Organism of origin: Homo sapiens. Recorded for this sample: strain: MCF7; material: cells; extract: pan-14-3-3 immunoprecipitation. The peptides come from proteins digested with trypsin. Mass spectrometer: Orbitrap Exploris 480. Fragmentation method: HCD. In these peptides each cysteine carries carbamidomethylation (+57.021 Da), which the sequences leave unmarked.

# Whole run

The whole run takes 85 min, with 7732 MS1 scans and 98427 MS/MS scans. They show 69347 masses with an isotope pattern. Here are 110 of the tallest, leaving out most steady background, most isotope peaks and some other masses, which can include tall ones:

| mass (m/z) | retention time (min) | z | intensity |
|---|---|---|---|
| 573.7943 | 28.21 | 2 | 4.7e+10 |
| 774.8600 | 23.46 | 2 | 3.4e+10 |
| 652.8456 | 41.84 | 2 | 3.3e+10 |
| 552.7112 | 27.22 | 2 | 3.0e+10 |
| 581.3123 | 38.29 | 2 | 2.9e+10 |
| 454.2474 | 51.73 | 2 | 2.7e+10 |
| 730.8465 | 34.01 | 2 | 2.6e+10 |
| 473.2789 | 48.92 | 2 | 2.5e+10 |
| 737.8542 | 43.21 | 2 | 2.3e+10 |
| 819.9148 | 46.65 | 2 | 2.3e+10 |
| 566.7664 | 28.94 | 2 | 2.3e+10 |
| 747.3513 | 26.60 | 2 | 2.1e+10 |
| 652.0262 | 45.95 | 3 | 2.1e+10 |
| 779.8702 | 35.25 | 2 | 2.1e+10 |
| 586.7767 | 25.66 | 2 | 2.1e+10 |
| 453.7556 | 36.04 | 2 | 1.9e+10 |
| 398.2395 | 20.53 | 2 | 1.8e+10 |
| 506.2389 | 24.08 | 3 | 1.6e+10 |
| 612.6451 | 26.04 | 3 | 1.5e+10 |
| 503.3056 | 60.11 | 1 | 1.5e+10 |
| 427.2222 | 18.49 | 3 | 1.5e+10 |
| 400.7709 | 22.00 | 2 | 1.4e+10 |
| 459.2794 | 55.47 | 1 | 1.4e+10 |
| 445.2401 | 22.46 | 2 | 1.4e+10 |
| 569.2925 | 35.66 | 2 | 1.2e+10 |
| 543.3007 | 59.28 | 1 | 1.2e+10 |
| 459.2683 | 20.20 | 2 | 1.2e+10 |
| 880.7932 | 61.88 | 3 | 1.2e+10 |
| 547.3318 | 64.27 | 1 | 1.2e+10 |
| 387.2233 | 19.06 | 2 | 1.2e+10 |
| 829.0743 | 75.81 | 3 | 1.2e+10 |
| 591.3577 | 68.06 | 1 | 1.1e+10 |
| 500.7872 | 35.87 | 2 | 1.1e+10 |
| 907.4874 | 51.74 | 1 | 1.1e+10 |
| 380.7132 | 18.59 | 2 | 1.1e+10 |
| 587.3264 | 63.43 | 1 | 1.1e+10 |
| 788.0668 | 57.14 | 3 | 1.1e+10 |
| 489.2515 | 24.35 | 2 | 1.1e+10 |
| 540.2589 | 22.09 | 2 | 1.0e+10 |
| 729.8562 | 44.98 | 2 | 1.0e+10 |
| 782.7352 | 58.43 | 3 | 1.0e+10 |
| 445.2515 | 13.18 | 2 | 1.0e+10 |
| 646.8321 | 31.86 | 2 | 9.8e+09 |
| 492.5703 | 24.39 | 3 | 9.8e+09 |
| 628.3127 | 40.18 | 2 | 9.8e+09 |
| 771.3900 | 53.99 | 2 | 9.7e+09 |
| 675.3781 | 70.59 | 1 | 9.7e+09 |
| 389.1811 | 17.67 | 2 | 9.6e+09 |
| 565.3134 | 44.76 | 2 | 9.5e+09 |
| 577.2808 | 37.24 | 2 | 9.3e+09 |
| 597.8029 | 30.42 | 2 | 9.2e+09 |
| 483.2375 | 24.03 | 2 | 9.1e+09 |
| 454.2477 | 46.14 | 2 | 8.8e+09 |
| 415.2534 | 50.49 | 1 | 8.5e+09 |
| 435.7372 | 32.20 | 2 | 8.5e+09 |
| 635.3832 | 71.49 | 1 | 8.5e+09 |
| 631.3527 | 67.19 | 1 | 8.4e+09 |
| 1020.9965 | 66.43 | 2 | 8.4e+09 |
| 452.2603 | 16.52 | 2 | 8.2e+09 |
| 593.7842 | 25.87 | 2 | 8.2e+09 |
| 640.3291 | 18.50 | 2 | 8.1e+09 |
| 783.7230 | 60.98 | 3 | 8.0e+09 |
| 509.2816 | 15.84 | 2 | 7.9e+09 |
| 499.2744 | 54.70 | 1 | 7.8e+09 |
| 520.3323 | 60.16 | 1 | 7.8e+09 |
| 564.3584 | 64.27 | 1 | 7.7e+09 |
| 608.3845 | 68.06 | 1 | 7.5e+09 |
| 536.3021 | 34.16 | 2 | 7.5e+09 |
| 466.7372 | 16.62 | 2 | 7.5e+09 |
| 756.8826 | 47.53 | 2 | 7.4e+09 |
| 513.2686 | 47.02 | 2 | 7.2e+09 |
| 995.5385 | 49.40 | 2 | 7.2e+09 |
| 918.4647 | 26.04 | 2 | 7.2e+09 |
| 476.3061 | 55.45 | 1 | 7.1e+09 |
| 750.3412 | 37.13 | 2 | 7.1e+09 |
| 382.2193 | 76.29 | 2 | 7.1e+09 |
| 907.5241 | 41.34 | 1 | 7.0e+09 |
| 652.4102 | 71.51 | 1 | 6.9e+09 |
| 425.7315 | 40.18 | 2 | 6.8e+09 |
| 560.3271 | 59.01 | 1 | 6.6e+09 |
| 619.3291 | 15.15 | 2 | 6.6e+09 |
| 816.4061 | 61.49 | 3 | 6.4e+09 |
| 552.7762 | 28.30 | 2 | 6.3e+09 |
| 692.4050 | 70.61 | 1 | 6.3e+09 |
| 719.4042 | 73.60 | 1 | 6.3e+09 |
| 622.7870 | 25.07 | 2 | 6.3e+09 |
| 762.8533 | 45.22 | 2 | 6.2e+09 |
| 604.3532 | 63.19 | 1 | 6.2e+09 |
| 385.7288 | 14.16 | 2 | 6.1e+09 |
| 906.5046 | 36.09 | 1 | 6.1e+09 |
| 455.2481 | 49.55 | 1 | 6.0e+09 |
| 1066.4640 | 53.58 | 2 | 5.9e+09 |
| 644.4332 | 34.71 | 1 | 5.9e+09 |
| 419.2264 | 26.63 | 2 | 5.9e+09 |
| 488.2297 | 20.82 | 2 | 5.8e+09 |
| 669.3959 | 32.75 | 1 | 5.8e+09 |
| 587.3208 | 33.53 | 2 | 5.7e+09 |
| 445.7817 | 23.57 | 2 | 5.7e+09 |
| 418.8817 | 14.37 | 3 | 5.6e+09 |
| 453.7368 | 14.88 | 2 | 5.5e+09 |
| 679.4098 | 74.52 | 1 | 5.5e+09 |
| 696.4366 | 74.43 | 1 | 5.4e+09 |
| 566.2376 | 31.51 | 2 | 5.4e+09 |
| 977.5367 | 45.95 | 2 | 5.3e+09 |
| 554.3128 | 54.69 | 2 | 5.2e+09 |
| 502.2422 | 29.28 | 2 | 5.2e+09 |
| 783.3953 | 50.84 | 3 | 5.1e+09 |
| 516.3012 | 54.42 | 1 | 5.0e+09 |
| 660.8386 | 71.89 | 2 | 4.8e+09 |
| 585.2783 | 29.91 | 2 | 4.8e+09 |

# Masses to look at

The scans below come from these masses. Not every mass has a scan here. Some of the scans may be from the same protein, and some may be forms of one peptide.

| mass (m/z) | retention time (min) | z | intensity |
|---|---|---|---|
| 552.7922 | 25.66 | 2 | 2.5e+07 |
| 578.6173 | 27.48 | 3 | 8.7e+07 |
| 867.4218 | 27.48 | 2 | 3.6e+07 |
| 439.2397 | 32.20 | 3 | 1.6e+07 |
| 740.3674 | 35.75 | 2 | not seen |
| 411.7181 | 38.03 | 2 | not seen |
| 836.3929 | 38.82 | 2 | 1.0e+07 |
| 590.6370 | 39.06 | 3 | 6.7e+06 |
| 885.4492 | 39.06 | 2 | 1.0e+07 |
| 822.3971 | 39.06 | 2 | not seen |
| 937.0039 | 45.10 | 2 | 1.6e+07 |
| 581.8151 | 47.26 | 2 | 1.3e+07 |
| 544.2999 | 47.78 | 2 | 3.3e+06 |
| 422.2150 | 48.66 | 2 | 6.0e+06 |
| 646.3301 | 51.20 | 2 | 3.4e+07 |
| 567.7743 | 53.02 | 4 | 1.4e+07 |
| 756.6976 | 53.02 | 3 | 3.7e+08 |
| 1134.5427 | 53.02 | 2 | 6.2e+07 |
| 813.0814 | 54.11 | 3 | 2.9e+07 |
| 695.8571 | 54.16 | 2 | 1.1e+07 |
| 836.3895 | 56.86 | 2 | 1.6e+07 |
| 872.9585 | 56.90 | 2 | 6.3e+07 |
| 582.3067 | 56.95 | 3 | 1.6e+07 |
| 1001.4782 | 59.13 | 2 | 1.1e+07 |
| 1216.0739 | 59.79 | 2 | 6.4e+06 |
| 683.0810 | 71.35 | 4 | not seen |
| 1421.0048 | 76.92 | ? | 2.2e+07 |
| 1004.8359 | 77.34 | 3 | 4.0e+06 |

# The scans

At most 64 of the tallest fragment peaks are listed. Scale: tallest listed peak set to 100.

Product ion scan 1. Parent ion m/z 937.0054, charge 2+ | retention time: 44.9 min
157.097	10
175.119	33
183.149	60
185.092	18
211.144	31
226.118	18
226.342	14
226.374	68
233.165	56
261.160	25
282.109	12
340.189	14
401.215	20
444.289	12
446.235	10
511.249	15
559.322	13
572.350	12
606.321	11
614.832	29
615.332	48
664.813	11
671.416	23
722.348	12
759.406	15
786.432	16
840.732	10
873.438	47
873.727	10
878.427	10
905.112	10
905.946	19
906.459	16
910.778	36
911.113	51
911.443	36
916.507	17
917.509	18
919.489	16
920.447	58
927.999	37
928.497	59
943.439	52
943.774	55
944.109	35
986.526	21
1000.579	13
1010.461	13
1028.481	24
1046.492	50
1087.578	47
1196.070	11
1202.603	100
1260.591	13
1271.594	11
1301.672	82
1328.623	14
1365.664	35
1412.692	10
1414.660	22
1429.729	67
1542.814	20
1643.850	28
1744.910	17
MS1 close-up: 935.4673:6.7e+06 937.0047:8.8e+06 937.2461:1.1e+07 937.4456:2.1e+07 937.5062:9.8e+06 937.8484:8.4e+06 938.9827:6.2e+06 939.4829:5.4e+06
Labelled peaks:
* 1202.603 = y11
* 1301.672 = y12
* 1429.729 = y13
* 928.497 = precursor-NH3++
* 873.438 = y8
* 1087.578 = y10
* 927.999 = precursor-H2O++
* 175.119 = y1
* 1643.850 = y15
* 671.416 = b6
* 986.526 = y9
* 1542.814 = y14
* 1744.910 = y16
* 786.432 = b7
* 759.406 = y7
* 559.322 = y5
* 1000.579 = b9
* 572.350 = b5
* 444.289 = b4
* 446.235 = y4
* 1412.692 = y13-NH3
Candidate peptides:
- KTTLQVDTLNAELAAER 0.99

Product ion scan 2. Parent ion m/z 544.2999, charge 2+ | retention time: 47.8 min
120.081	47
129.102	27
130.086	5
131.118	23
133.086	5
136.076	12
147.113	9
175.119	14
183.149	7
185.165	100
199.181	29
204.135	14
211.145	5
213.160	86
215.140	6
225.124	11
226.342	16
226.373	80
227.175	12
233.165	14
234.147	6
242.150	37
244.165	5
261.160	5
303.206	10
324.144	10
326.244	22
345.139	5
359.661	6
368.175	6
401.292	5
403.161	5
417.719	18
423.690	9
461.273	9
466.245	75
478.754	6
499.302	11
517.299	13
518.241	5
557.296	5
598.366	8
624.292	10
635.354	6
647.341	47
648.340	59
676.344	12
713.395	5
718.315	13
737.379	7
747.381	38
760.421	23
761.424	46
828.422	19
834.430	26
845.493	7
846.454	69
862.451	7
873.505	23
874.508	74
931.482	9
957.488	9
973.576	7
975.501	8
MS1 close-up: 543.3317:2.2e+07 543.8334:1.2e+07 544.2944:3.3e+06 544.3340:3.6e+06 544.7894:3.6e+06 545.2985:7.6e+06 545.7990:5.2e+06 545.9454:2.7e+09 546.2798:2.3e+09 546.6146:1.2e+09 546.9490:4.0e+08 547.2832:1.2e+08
Labelled peaks:
* 846.454 = y7
* 747.381 = y6
* 242.150 = b2
* 175.119 = y1
* 676.344 = y5
* 225.124 = b2-NH3
* 957.488 = y8-NH3
* 478.754 = y8-H2O++
* 401.292 = y3
Candidate peptides:
- LQVACDLLR 0.99

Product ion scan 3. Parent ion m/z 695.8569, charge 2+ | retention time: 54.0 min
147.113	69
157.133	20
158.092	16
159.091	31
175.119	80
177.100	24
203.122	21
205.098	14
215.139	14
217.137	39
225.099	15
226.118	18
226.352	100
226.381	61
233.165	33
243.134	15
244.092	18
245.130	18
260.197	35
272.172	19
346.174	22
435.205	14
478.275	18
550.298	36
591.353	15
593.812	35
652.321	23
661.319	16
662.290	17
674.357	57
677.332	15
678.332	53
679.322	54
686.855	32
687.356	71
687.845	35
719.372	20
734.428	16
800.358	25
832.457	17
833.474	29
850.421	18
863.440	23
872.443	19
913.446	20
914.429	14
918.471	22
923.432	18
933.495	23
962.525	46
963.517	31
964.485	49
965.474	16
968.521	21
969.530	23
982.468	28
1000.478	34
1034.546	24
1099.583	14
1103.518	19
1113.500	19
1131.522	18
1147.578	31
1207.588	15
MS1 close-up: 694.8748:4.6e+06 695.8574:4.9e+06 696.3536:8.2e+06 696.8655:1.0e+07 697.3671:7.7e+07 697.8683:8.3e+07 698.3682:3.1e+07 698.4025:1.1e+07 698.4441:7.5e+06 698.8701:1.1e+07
Labelled peaks:
* 147.113 = y1
* 962.525 = y8
* 550.298 = y9++
* 260.197 = y2
* 593.812 = y10++
* 1000.478 = b9
* 686.855 = precursor-H2O++
* 833.474 = y7
* 982.468 = b9-H2O
* 800.358 = b7
* 177.100 = a2
* 913.446 = b8
* 1103.518 = a10
* 1113.500 = b10-H2O
* 1131.522 = b10
* 478.275 = y4
* 591.353 = y5
* 1099.583 = y9
* 205.098 = b2
Candidate peptides:
- GFSHEEILSMLK 0.99

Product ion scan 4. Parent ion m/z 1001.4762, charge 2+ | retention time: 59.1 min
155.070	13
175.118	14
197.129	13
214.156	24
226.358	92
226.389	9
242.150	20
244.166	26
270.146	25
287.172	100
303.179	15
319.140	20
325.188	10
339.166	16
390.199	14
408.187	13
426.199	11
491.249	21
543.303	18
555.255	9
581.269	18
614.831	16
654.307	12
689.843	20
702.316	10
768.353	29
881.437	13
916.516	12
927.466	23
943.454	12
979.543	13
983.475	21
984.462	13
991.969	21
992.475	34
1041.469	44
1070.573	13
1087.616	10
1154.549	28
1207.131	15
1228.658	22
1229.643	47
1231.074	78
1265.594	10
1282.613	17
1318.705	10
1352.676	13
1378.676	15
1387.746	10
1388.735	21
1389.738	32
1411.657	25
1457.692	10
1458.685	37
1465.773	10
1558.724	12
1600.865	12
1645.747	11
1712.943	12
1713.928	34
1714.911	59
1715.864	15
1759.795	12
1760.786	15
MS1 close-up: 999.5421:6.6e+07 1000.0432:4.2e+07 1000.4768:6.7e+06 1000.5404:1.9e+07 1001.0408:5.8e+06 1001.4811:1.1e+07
Labelled peaks:
* 1041.469 = y8
* 768.353 = y6
* 1154.549 = y9
* 1411.657 = y11
* 491.249 = y4
* 1282.613 = y10
* 339.166 = b3-H2O
* 1760.786 = y14 iso1
* 390.199 = y3
* 881.437 = y7
* 654.307 = y5
* 943.454 = b8-H2O
* 1759.795 = y14
* 1558.724 = y12
* 1645.747 = y13
* 426.199 = b4-H2O
* 702.316 = b6-H2O
* 1265.594 = y10-NH3
Candidate peptides:
- ELNSFEQLCINYTNEK 0.90

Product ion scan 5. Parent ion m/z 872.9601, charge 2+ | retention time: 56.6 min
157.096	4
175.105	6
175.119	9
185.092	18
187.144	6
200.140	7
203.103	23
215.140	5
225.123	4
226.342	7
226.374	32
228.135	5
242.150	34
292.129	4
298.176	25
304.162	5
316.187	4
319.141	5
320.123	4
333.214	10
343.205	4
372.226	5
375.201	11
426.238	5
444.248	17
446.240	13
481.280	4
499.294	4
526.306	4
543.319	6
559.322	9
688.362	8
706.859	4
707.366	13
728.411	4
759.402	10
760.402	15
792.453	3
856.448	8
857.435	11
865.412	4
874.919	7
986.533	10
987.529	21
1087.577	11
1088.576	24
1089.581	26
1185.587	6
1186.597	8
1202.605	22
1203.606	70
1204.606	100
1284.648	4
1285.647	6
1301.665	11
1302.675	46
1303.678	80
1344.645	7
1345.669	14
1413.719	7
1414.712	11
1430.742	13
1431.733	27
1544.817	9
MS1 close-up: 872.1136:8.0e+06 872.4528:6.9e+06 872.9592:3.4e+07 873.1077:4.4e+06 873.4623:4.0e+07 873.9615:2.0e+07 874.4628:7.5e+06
Compared with scan 1, the neutral mass is about 128.09 Da lighter. Shared peaks include that scan's y1, y4, y5, y10, y11 and y12. Moved by the same mass: that scan's b5 to 444.248 (b4 here), b6 to 543.319 (b5 here).
Labelled peaks:
* 298.176 = b3-H2O
* 203.103 = b2
* 1202.605 = y11
* 185.092 = b2-H2O
* 444.248 = b4
* 446.240 = y4
* 1087.577 = y10
* 1301.665 = y12
* 375.201 = y3
* 986.533 = b9
* 759.402 = b7
* 559.322 = y5
* 175.119 = y1
* 1186.597 = b11
* 688.362 = y6
* 175.105 = a2
* 1185.587 = y11-NH3
* 543.319 = b5
* 426.238 = b4-H2O
* 304.162 = y2
* 316.187 = b3
* 706.859 = y13-NH3++
* 1284.648 = y12-NH3
Candidate peptides:
- TTLQVDTLNAELAAER 0.99

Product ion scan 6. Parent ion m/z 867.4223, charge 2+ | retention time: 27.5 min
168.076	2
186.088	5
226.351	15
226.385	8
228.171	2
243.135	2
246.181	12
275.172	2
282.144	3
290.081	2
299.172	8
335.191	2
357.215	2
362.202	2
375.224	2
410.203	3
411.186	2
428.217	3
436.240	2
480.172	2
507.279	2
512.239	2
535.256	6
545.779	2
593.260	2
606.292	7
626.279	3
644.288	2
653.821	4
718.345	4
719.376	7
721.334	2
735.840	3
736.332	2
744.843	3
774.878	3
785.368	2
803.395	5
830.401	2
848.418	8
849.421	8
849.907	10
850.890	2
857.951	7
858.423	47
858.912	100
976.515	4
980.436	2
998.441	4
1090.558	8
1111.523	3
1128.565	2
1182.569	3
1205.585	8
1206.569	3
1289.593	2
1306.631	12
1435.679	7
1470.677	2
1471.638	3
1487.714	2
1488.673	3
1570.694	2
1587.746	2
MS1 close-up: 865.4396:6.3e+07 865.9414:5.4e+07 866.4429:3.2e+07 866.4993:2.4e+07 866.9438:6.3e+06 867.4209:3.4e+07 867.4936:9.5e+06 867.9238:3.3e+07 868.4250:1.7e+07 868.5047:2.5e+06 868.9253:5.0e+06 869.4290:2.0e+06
Labelled peaks:
* 858.912 = precursor-NH3++
* 858.423 = precursor-H2O++
* 1306.631 = y11
* 246.181 = y2
* 849.421 = y7 iso1
* 1205.585 = y10
* 848.418 = y7
* 1090.558 = y9
* 299.172 = b3
* 719.376 = y6
* 1435.679 = y12
* 606.292 = y5
* 535.256 = y4
* 186.088 = b2
* 803.395 = y14++
* 653.821 = y11++
* 998.441 = b9-NH3
* 718.345 = y12++
* 976.515 = y8
* 428.217 = b4
* 1471.638 = b13-NH3
* 1111.523 = b10-NH3
* 282.144 = b3-NH3
* 774.878 = y13++
* 735.840 = b13-H2O++
* 744.843 = b13++
* 1488.673 = b13
* 410.203 = b4-H2O
* 626.279 = b6-H2O
* 1182.569 = b11-NH3
* 411.186 = b4-NH3
* 1128.565 = b10
* 375.224 = y3
* 357.215 = y3-H2O
* 1570.694 = b14-NH3
* 785.368 = b14-H2O++
* 290.081 = CE internal
* 512.239 = b5-NH3
* 830.401 = y7-H2O
* 644.288 = b6
* 1289.593 = y11-NH3
* 168.076 = b2-H2O
* 545.779 = y9++
* 736.332 = b13-NH3++
* 228.171 = y2-H2O
* 1587.746 = b14
* 243.135 = LE internal
Candidate peptides:
- QGLETDNKELACEVK 0.99

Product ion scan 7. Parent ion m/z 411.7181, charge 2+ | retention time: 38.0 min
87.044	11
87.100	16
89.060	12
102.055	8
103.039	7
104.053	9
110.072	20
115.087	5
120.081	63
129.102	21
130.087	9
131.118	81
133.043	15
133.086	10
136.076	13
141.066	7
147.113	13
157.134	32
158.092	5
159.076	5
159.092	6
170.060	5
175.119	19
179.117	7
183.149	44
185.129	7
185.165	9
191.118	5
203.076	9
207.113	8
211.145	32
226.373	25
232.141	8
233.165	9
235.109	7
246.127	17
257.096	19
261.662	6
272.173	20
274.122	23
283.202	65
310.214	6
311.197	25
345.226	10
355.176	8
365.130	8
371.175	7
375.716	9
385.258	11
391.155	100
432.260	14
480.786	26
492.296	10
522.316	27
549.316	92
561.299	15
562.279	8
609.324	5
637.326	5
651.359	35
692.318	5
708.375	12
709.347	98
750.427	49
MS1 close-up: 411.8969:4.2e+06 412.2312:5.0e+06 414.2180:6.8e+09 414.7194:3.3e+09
Labelled peaks:
* 709.347 = y6
* 549.316 = y5
* 120.081 = F immonium
* 274.122 = b2
* 175.119 = y1
* 246.127 = a2
* 133.043 = C(cam) immonium
* 345.226 = y3
* 492.296 = y4
* 365.130 = CGF internal
* 355.176 = y6++
* 232.141 = y2
* 692.318 = y6-NH3
* 158.092 = y1-NH3
Candidate peptides:
- ICGFLGR 0.99

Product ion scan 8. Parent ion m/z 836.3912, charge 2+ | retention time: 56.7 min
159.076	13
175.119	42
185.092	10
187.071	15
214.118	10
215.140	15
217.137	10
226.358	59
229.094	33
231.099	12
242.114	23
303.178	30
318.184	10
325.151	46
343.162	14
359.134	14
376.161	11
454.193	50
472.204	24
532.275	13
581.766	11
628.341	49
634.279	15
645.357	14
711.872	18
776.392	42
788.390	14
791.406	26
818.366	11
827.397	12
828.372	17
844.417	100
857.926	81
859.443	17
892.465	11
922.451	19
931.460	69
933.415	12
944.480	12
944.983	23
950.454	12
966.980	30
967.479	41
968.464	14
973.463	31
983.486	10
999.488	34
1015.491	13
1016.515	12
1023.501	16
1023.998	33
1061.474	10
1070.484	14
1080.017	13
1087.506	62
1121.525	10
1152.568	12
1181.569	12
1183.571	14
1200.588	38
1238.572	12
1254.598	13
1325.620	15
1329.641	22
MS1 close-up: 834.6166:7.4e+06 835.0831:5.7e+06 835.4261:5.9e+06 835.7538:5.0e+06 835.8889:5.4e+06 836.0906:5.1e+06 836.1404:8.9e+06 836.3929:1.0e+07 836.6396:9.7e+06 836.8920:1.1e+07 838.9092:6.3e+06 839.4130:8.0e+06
Labelled peaks:
* 844.417 = y7
* 1087.506 = y9
* 454.193 = b4-H2O
* 325.151 = b3-H2O
* 175.119 = y1
* 1200.588 = y10
* 973.463 = y8
* 472.204 = b4
* 242.114 = b2
* 1329.641 = y11
* 828.372 = b7
* 634.279 = y5
* 1070.484 = y9-NH3
* 1183.571 = y10-NH3
* 343.162 = b3
* 827.397 = precursor-H2O++
* 214.118 = a2
Candidate peptides:
- [Formyl]-NVTELNEPLSNEER 0.85

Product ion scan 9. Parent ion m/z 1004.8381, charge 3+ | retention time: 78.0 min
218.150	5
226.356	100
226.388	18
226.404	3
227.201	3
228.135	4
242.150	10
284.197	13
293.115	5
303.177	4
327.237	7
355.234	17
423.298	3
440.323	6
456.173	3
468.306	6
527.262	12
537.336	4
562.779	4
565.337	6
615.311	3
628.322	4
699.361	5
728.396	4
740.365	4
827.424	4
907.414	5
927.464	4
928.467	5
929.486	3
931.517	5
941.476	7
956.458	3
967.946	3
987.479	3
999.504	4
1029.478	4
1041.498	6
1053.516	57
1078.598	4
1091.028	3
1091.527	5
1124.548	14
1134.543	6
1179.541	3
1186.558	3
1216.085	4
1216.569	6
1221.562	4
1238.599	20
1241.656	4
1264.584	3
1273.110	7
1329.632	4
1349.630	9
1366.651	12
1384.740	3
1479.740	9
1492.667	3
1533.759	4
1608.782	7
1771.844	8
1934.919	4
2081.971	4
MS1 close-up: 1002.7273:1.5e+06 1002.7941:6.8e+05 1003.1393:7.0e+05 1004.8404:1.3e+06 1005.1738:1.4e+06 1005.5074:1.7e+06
Labelled peaks:
* 1053.516 = y9
* 1238.599 = y11
* 355.234 = b4
* 1124.548 = y10
* 284.197 = b3
* 527.262 = y9++
* 1366.651 = y12
* 242.150 = IQ internal
* 1349.630 = y12-NH3
* 1479.740 = y13
* 1771.844 = y15
* 327.237 = a4
* 1273.110 = y21++
* 1608.782 = y14
* 565.337 = b6-NH3
* 1041.498 = y17++
* 1134.543 = y19++
* 699.361 = y6
* 931.517 = b9
* 218.150 = y2
* 293.115 = YE internal
* 1091.527 = y18++ iso1
* 1329.632 = y22++
* 1216.085 = y20++
* 740.365 = y13++
* 1221.562 = y11-NH3
* 562.779 = y10++
* 728.396 = b7-NH3
* 228.135 = LN internal
* 1241.656 = b11
* 1078.598 = b10
* 2081.971 = y17
* 628.322 = y5
* 1934.919 = y16
* 827.424 = y7
* 1533.759 = b13
* 956.458 = y8
* 456.173 = YYE internal
* 1264.584 = y21-NH3++
* 967.946 = y16++
* 1091.028 = y18++
Candidate peptides:
- LGLALNYSVFYYEIQNAPEQACHLAK 0.99

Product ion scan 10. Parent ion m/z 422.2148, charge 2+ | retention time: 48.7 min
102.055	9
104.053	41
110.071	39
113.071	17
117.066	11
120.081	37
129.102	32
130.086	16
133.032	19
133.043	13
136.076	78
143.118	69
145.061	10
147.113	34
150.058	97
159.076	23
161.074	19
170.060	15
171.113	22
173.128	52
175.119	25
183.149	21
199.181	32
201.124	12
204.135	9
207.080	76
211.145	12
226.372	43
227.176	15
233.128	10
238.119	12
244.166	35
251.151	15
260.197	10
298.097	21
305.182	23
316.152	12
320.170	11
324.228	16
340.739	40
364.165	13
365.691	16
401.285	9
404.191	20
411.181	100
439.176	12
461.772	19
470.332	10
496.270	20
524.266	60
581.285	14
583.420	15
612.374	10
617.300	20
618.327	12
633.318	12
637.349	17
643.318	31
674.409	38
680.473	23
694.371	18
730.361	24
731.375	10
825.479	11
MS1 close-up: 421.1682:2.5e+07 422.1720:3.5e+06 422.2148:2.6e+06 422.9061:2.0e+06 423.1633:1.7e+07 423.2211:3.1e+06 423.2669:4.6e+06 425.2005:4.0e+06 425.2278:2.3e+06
Labelled peaks:
* 411.181 = b3
* 150.058 = y1
* 207.080 = y2
* 524.266 = b4
* 104.053 = M immonium
* 110.071 = H immonium
* 496.270 = a4
* 694.371 = b6
* 637.349 = b5
* 133.043 = C(cam) immonium
Candidate peptides:
- LCHLLGM 0.85

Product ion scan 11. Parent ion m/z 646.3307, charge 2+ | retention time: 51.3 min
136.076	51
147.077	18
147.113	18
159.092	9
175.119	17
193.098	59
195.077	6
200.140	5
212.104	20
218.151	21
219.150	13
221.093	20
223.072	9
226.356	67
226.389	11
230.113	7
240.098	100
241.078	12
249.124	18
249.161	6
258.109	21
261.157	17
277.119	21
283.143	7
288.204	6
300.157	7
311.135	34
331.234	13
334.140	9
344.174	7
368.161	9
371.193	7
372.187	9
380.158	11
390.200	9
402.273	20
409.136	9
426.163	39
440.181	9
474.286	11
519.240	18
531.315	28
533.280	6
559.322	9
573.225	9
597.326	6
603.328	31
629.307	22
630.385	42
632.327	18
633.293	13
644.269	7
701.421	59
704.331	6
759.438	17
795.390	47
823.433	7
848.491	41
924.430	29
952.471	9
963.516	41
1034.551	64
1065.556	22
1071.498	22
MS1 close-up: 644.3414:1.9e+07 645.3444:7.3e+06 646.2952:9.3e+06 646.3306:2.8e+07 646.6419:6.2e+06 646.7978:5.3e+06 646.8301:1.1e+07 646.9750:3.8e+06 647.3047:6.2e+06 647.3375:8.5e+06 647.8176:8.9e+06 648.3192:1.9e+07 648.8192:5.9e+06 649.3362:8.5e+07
Labelled peaks:
* 240.098 = b2-H2O
* 1034.551 = y10
* 701.421 = y7
* 630.385 = y6
* 963.516 = y9
* 848.491 = y8
* 426.163 = b4-H2O
* 311.135 = b3-H2O
* 531.315 = y5
* 258.109 = b2
* 218.151 = y2
* 402.273 = y4
* 147.113 = y1
* 331.234 = y3
* 334.140 = ADF internal
* 230.113 = a2
* 371.193 = AVEA internal
* 300.157 = AVE internal
* 644.269 = b6-H2O
* 200.140 = y2-H2O
Candidate peptides:
- EQADFAVEALAK 0.99
Looks chimeric with: GYFEYIEENK (2+), giving b2 221.093, y2 261.157, b3 368.161, y3 390.200, y4 519.240, y5 632.327, y6 795.390, y7 924.430, y8 1071.498

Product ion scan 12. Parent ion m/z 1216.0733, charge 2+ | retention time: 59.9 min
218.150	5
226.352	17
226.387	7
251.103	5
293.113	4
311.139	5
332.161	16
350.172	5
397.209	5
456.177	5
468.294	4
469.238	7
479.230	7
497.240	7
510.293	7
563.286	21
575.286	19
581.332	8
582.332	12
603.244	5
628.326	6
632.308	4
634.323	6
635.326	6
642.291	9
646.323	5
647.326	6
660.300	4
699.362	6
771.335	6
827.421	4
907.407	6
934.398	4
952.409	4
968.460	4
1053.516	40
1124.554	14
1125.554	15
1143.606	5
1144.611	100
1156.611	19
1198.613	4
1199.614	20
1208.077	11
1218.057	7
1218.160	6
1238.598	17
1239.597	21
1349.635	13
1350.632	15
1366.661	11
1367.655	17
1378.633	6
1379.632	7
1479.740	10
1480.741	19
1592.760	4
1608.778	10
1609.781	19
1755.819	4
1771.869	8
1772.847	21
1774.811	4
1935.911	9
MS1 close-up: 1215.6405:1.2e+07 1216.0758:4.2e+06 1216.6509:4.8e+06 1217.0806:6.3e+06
Against scan 9, the neutral mass is about 581.36 Da lighter. Recurring here: scan 9's y6, y7, y9, y10, y11, y12, y13 and y14. Moved by the same mass: scan 9's b10 to 497.240 (b4 here), b11 to 660.300 (b5 here), b13 to 952.409 (b7 here).
Labelled peaks:
* 1053.516 = y9
* 1239.597 = y11 iso1
* 1609.781 = y14 iso1
* 1238.598 = y11
* 1367.655 = y12 iso1
* 332.161 = b3-H2O
* 1350.632 = a11
* 1125.554 = y10 iso1
* 1124.554 = y10
* 1349.635 = y12-NH3
* 1366.661 = y12
* 1479.740 = y13
* 1608.778 = y14
* 642.291 = b5-H2O
* 1379.632 = b11 iso1
* 497.240 = b4
* 479.230 = b4-H2O
* 628.326 = y5
* 1378.633 = b11
* 699.362 = y6
* 350.172 = b3
* 251.103 = b2
* 456.177 = YYE internal
* 218.150 = y2
* 603.244 = FYYE internal
* 632.308 = a5
* 934.398 = b7-H2O
* 468.294 = y4
* 952.409 = b7
* 827.421 = y7
* 660.300 = b5
Candidate peptides:
- YSVFYYEIQNAPEQACHLAK 0.99

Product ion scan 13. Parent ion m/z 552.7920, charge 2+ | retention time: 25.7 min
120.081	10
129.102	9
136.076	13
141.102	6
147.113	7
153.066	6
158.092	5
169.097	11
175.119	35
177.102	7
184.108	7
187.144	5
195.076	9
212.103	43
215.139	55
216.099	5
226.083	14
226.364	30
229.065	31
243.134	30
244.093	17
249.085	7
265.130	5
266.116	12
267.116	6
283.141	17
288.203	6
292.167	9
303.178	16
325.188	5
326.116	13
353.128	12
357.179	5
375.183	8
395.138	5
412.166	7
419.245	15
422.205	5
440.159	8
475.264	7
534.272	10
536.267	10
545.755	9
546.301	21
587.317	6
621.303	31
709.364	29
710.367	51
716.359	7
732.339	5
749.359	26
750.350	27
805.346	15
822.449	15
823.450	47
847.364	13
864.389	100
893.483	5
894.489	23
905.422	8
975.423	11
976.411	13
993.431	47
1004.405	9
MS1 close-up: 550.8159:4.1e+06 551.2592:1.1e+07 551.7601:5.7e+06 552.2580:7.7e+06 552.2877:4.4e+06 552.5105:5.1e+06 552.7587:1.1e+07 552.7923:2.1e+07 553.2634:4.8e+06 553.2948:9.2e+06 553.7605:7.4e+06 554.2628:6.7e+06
Labelled peaks:
* 212.103 = b2
* 175.119 = y1
* 709.364 = y6
* 546.301 = y5
* 283.141 = b3
* 822.449 = y7
* 136.076 = Y immonium
* 266.116 = b3-NH3
* 195.076 = b2-NH3
* 475.264 = y4
* 184.108 = a2
* 893.483 = y8
* 265.130 = b3-H2O
* 158.092 = y1-NH3
Candidate peptides:
- NPALYASNVR 0.99
Looks chimeric with: IENESDMIR (2+), giving b2 243.134, y2 288.203, b3 357.179, y3 419.245, y4 534.272, y5 621.303, y6 750.350, y7 864.389, y8 993.431

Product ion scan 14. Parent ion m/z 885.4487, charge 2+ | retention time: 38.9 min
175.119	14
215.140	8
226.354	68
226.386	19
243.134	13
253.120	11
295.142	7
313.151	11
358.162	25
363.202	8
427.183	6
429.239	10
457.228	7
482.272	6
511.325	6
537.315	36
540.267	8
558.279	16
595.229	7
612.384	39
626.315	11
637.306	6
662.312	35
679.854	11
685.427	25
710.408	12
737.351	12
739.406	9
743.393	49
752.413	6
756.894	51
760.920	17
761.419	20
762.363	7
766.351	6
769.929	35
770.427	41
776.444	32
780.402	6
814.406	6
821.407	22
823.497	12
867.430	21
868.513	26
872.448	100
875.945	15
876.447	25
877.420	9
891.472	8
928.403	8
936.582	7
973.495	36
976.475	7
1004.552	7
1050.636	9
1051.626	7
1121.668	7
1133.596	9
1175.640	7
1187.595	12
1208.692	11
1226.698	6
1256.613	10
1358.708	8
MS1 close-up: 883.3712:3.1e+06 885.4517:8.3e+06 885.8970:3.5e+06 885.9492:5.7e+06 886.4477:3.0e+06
Labelled peaks:
* 756.894 = y16++
* 537.315 = y5
* 776.444 = y8
* 876.447 = precursor-H2O++
* 358.162 = ELD internal
* 175.119 = y1
* 1187.595 = y12-NH3
* 679.854 = y14++
* 1133.596 = y11
* 363.202 = APPP internal
* 1358.708 = y14
* 891.472 = y9
* 1004.552 = y10
* 814.406 = y17++
Candidate peptides:
- AADPGPGAELDPAAPPPAR 0.99

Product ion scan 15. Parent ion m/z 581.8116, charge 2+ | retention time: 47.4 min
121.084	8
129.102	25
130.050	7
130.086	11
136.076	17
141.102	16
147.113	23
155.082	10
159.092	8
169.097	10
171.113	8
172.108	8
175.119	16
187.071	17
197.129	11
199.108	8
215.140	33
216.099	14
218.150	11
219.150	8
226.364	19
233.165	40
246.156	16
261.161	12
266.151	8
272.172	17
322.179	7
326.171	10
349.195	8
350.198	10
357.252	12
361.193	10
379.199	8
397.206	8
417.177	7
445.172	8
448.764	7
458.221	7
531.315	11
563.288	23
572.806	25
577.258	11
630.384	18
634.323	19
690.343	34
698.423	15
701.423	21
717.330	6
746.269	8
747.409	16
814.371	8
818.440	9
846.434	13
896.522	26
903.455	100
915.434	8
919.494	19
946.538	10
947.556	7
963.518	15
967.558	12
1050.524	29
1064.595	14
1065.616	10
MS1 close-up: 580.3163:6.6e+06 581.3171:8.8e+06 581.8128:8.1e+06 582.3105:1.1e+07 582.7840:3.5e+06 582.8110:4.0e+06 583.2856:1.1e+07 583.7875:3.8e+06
Against scan 11, this peptide measures about 129.04 Da lighter. Shared peaks include scan 11's y1, y2, y5, y6, y7 and y9.
Labelled peaks:
* 129.102 = y1-H2O
* 572.806 = precursor-H2O++
* 147.113 = y1
* 701.423 = y7
* 630.384 = y6
* 963.518 = y9
* 218.150 = y2
* 531.315 = y5
* 130.086 = y1-NH3
* 172.108 = a2
* 814.371 = b8-H2O
* 445.172 = b4-NH3
Candidate peptides:
- QADFAVEALAK 0.95
Looks chimeric with: EITALAPSTMK (2+), giving y3 379.199, y5 563.288, y6 634.323, y7 747.409, y9 919.494

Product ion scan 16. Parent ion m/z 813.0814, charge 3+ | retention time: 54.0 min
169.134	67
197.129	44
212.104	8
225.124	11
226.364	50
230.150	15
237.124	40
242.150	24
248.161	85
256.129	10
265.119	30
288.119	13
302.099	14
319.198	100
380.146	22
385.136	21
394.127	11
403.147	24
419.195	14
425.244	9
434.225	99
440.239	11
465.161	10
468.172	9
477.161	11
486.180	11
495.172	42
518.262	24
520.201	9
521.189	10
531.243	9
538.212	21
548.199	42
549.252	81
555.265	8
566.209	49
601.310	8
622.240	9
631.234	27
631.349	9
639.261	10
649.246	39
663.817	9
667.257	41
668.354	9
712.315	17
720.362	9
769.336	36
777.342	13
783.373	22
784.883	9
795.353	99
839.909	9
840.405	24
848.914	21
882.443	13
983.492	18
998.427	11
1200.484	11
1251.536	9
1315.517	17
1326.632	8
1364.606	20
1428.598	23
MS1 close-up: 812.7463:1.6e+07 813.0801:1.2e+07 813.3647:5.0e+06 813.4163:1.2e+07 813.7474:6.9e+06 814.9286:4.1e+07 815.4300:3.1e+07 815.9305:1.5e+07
Labelled peaks:
* 840.405 = y14-NH3++
* 783.373 = y6
* 848.914 = y14++
* 983.492 = y8
* 230.150 = b2
* 882.443 = y7
* 440.239 = y3
* 784.883 = y13++
* 839.909 = y14-H2O++
* 668.354 = y5
* 720.362 = y12++
* 663.817 = y11++
* 1326.632 = y11
* 555.265 = y4
Candidate peptides:
- TKNRLQQELDDLTVDLDHQR 0.90

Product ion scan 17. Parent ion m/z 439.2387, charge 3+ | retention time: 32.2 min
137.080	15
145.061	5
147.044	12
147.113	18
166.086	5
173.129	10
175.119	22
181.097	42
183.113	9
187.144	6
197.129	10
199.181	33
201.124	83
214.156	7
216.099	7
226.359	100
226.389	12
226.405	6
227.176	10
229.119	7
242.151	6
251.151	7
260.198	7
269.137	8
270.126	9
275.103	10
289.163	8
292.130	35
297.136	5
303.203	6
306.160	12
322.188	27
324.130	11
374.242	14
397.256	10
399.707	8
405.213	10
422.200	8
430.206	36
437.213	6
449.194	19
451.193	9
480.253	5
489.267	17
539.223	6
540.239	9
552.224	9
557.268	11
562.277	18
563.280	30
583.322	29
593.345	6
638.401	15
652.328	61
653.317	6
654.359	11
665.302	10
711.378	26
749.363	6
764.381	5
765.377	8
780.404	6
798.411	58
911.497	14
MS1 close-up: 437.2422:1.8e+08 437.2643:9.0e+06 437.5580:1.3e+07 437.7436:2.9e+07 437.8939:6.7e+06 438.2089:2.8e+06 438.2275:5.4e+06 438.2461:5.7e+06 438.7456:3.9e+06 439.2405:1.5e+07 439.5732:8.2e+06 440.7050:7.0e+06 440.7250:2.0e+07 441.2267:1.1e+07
Labelled peaks:
* 798.411 = y8
* 292.130 = b2
* 583.322 = y5
* 711.378 = y7
* 147.113 = y1
* 911.497 = y9
* 654.359 = y6
* 324.130 = GEH internal
* 397.256 = y3
* 405.213 = b3
* 275.103 = b2-NH3
* 399.707 = y8++
* 260.198 = y2
* 216.099 = SGA internal
* 437.213 = GEHL internal
* 780.404 = y8-H2O
Candidate peptides:
- YQLLSGAGEHLK 0.99

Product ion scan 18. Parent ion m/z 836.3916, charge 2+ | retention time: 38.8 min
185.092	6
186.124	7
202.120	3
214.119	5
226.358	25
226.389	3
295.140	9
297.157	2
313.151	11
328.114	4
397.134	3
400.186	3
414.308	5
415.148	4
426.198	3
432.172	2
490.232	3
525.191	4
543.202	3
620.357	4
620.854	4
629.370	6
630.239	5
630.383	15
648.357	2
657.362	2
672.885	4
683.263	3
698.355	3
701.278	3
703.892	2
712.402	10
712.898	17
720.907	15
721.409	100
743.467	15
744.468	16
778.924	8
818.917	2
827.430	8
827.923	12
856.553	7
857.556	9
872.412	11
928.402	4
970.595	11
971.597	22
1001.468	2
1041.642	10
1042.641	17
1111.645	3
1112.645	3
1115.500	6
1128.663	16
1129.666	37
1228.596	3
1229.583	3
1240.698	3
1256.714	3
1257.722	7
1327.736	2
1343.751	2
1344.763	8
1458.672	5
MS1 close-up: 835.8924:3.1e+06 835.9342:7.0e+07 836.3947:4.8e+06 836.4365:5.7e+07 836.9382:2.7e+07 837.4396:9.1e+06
Labelled peaks:
* 872.412 = y7
* 186.124 = a2
* 1115.500 = y9
* 214.119 = b2
* 1458.672 = y12
* 426.198 = b4-H2O
* 297.157 = b3-H2O
Candidate peptides:
- NVTELNEPLS[Formyl]NEER 0.35

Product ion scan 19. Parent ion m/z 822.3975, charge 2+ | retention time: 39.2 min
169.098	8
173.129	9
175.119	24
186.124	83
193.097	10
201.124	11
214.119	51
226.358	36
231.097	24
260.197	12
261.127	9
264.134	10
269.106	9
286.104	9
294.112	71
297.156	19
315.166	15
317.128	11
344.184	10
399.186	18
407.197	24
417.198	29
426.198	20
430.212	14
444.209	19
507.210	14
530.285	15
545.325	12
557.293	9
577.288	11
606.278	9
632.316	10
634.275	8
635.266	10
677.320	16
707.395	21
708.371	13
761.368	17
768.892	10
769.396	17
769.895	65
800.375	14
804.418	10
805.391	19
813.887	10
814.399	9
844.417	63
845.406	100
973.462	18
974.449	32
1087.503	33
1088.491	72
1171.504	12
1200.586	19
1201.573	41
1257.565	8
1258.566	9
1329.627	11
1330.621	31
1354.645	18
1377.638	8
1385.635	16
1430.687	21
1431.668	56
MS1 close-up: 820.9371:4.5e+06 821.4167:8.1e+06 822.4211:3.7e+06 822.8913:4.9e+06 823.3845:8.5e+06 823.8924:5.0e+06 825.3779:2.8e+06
Compared with scan 8, the neutral mass is about 27.99 Da lighter. Shared peaks include that scan's y1, y5, y7, y8, y9, y10 and y11. Moved by the same mass: that scan's b3 to 315.166, b4 to 444.209, b7 to 800.375.
Labelled peaks:
* 186.124 = a2
* 844.417 = y7
* 214.119 = b2
* 1087.503 = y9
* 175.119 = y1
* 1430.687 = y12
* 426.198 = b4-H2O
* 297.156 = b3-H2O
* 444.209 = b4
* 1200.586 = y10
* 973.462 = y8
* 315.166 = b3
* 800.375 = b7
* 1329.627 = y11
* 813.887 = precursor-NH3++
* 344.184 = TEL internal
* 557.293 = b5
* 634.275 = y5
Candidate peptides:
- NVTELNEPLSNEER 0.99

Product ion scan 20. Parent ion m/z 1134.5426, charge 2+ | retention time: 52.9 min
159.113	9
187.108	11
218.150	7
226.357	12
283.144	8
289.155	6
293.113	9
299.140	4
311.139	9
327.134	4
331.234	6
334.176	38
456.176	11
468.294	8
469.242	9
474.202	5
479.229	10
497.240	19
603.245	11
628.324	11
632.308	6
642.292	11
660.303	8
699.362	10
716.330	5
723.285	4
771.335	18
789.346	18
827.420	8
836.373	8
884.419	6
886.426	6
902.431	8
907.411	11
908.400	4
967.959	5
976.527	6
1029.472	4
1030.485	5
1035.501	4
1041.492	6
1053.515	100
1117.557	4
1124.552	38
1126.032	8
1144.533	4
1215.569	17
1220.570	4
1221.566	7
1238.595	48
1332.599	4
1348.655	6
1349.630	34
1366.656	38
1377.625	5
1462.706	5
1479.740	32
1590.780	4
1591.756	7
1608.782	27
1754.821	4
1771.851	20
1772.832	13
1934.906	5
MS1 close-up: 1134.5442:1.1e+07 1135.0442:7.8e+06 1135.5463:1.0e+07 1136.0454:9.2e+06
Compared with scan 12, the neutral mass is about 163.06 Da lighter. The peaks in common include that scan's y6, y7, y9, y10, y11, y12, y13 and y14. Moved by the same mass: scan 12's b3 to 187.108 (b2 here), b4 to 334.176 (b3 here), b5 to 497.240 (b4 here), b7 to 789.346 (b6 here), b11 to 1215.569 (b10 here).
Labelled peaks:
* 1053.515 = y9
* 1238.595 = y11
* 334.176 = b3
* 1366.656 = y12
* 1124.552 = y10
* 1349.630 = y12-NH3
* 1479.740 = y13
* 1608.782 = y14
* 1771.851 = y15
* 497.240 = b4
* 771.335 = b6-H2O
* 789.346 = b6
* 1215.569 = b10
* 642.292 = b5-H2O
* 187.108 = b2
* 456.176 = YYE internal
* 603.245 = FYYE internal
* 628.324 = y5
* 699.362 = y6
* 479.229 = b4-H2O
* 159.113 = a2
* 311.139 = FY internal
* 469.242 = a4
* 293.113 = YE internal
* 468.294 = y4
* 283.144 = FY-CO internal
* 1126.032 = precursor-NH3++
* 660.303 = b5
* 827.420 = y7
* 902.431 = b7
* 1221.566 = y11-NH3
* 1591.756 = y14-NH3
* 218.150 = y2
* 1041.492 = y17++
* 884.419 = b7-H2O
* 1348.655 = y12-H2O
* 331.234 = y3
* 632.308 = a5
* 886.426 = y15++
* 1462.706 = y13-NH3
* 474.202 = FYY internal
* 967.959 = y16++
* 1934.906 = y16
* 1030.485 = b8
* 327.134 = YY internal
* 299.140 = YY-CO internal
* 1144.533 = b9
* 1590.780 = y14-H2O
* 1754.821 = y15-NH3
* 1035.501 = y9-H2O
* 723.285 = PEQACH internal
Candidate peptides:
- SVFYYEIQNAPEQACHLAK 0.99

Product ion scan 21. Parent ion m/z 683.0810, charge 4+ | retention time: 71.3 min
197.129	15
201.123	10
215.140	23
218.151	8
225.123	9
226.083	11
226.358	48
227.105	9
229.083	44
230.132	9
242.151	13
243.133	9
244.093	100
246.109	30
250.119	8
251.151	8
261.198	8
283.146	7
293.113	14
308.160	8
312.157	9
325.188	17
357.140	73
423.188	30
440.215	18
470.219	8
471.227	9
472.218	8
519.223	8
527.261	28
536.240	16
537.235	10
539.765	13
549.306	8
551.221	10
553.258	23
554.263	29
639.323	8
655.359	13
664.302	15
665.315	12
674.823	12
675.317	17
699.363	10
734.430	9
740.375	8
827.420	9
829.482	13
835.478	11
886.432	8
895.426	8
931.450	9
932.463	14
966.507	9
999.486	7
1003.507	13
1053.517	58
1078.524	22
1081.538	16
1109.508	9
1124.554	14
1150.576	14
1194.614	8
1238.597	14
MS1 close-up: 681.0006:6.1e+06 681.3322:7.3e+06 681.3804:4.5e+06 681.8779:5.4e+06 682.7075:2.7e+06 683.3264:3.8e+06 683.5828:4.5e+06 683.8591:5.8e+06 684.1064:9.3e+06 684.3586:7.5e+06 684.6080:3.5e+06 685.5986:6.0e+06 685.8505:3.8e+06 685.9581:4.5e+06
Relative to scan 9, the neutral mass is about 283.20 Da lighter. Recurring here: scan 9's y2, y6, y7, y9, y9++, y10, y11 and y13++.
Labelled peaks:
* 1053.517 = y9
* 554.263 = y10-NH3++
* 527.261 = y9++
* 675.317 = y12-NH3++
* 1238.597 = y11
* 1124.554 = y10
* 674.823 = y12-H2O++
* 201.123 = y2-NH3
* 699.363 = y6
* 827.420 = y7
* 470.219 = y8-NH3++
* 218.151 = y2
* 740.375 = y13++
* 886.432 = y15++
Candidate peptides:
- ALNYSVFYYEIQNAPEQACHLAK 0.90

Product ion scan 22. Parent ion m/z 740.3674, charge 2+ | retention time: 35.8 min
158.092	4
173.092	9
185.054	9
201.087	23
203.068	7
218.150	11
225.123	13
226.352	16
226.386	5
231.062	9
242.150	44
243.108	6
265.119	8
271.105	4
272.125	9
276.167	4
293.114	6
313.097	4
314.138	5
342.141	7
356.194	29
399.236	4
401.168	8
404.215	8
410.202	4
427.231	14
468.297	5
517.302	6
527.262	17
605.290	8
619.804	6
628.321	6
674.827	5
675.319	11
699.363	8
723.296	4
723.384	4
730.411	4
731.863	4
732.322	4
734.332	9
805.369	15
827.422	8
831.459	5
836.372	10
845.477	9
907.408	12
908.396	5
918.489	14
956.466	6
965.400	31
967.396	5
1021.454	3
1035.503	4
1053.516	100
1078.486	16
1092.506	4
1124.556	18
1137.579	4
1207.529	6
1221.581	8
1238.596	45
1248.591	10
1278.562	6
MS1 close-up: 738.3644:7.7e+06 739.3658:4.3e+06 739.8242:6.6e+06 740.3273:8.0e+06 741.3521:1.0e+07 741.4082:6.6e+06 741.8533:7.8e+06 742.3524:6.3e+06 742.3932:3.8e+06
Relative to scan 20, this peptide measures about 788.35 Da lighter. Shared peaks include scan 20's y2, y4, y5, y6, y7, y9, y10 and y11.
Labelled peaks:
* 1053.516 = y9
* 1238.596 = y11
* 242.150 = b2
* 356.194 = b3
* 1124.556 = y10
* 527.262 = y9++
* 427.231 = b4
* 225.123 = b2-NH3
* 218.150 = y2
* 675.319 = y12-NH3++
* 699.363 = y6
* 827.422 = y7
* 1221.581 = y11-NH3
* 619.804 = y11++
* 243.108 = QN internal
* 956.466 = y8
* 628.321 = y5
* 468.297 = y4
* 674.827 = y12-H2O++
* 399.236 = a4
* 731.863 = precursor-NH3++
* 1035.503 = y9-H2O
* 410.202 = b4-NH3
Candidate peptides:
- IQNAPEQACHLAK 0.90

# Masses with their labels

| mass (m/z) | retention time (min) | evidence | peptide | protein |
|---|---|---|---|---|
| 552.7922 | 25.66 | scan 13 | NPALYASNVR | LPCAT1 |
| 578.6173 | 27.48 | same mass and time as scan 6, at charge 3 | QGLETDNKELACEVK | MYH10 |
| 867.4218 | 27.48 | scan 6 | QGLETDNKELACEVK | MYH10 |
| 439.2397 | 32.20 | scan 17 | YQLLSGAGEHLK | MYH10 |
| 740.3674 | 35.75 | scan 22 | IQNAPEQACHLAK | YWHAG |
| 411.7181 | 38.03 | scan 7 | ICGFLGR | SULT2B1 |
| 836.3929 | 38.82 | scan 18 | NVTELNEPLS[Formyl]NEER (only a guess) | YWHAG, if the peptide is right |
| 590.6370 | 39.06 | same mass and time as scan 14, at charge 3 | AADPGPGAELDPAAPPPAR | PPP1R12C |
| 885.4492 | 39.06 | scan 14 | AADPGPGAELDPAAPPPAR | PPP1R12C |
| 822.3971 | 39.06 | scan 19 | NVTELNEPLSNEER | YWHAG |
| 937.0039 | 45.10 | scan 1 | KTTLQVDTLNAELAAER | MYH10 |
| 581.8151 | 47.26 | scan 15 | QADFAVEALAK | MYH10 (or a close relative) |
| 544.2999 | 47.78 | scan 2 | LQVACDLLR | COG5 |
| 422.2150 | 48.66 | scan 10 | LCHLLGM | MYH10 (or a close relative) |
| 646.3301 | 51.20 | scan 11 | EQADFAVEALAK | MYH10 (or a close relative) |
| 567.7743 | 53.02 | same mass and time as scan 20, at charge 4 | SVFYYEIQNAPEQACHLAK | YWHAG |
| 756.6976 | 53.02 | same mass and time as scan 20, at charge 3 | SVFYYEIQNAPEQACHLAK | YWHAG |
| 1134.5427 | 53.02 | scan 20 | SVFYYEIQNAPEQACHLAK | YWHAG |
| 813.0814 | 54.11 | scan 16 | TKNRLQQELDDLTVDLDHQR | MYH10 |
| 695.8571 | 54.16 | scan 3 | GFSHEEILSMLK | MYH10 |
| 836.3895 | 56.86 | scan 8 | [Formyl]-NVTELNEPLSNEER | YWHAG |
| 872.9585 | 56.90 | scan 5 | TTLQVDTLNAELAAER | MYH10 |
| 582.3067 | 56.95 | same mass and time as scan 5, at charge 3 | TTLQVDTLNAELAAER | MYH10 |
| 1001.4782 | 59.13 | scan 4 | ELNSFEQLCINYTNEK | MYH10 |
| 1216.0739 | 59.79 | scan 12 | YSVFYYEIQNAPEQACHLAK | YWHAG |
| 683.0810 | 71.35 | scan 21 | ALNYSVFYYEIQNAPEQACHLAK | YWHAG |
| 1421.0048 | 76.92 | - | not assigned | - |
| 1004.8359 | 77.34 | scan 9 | LGLALNYSVFYYEIQNAPEQACHLAK | YWHAG |

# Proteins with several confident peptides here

- Scans 1, 3, 4, 5, 6, 10, 11, 15, 16 and 17: 10 peptides of Myosin-10 (MYH10, P35580). These scans cover residues 285-296, 337-348, 381-387, 415-426, 467-482, 1227-1241, 1421-1440 and 1761-1777 of its 1976 residues. 3 of the peptides could also come from a close relative.
- Scans 8, 9, 12, 19, 20, 21 and 22: 6 peptides of 14-3-3 protein gamma (YWHAG, P61981). These scans cover residues 29-42 and 173-198 of its 247 residues. Scan 18 may belong here too.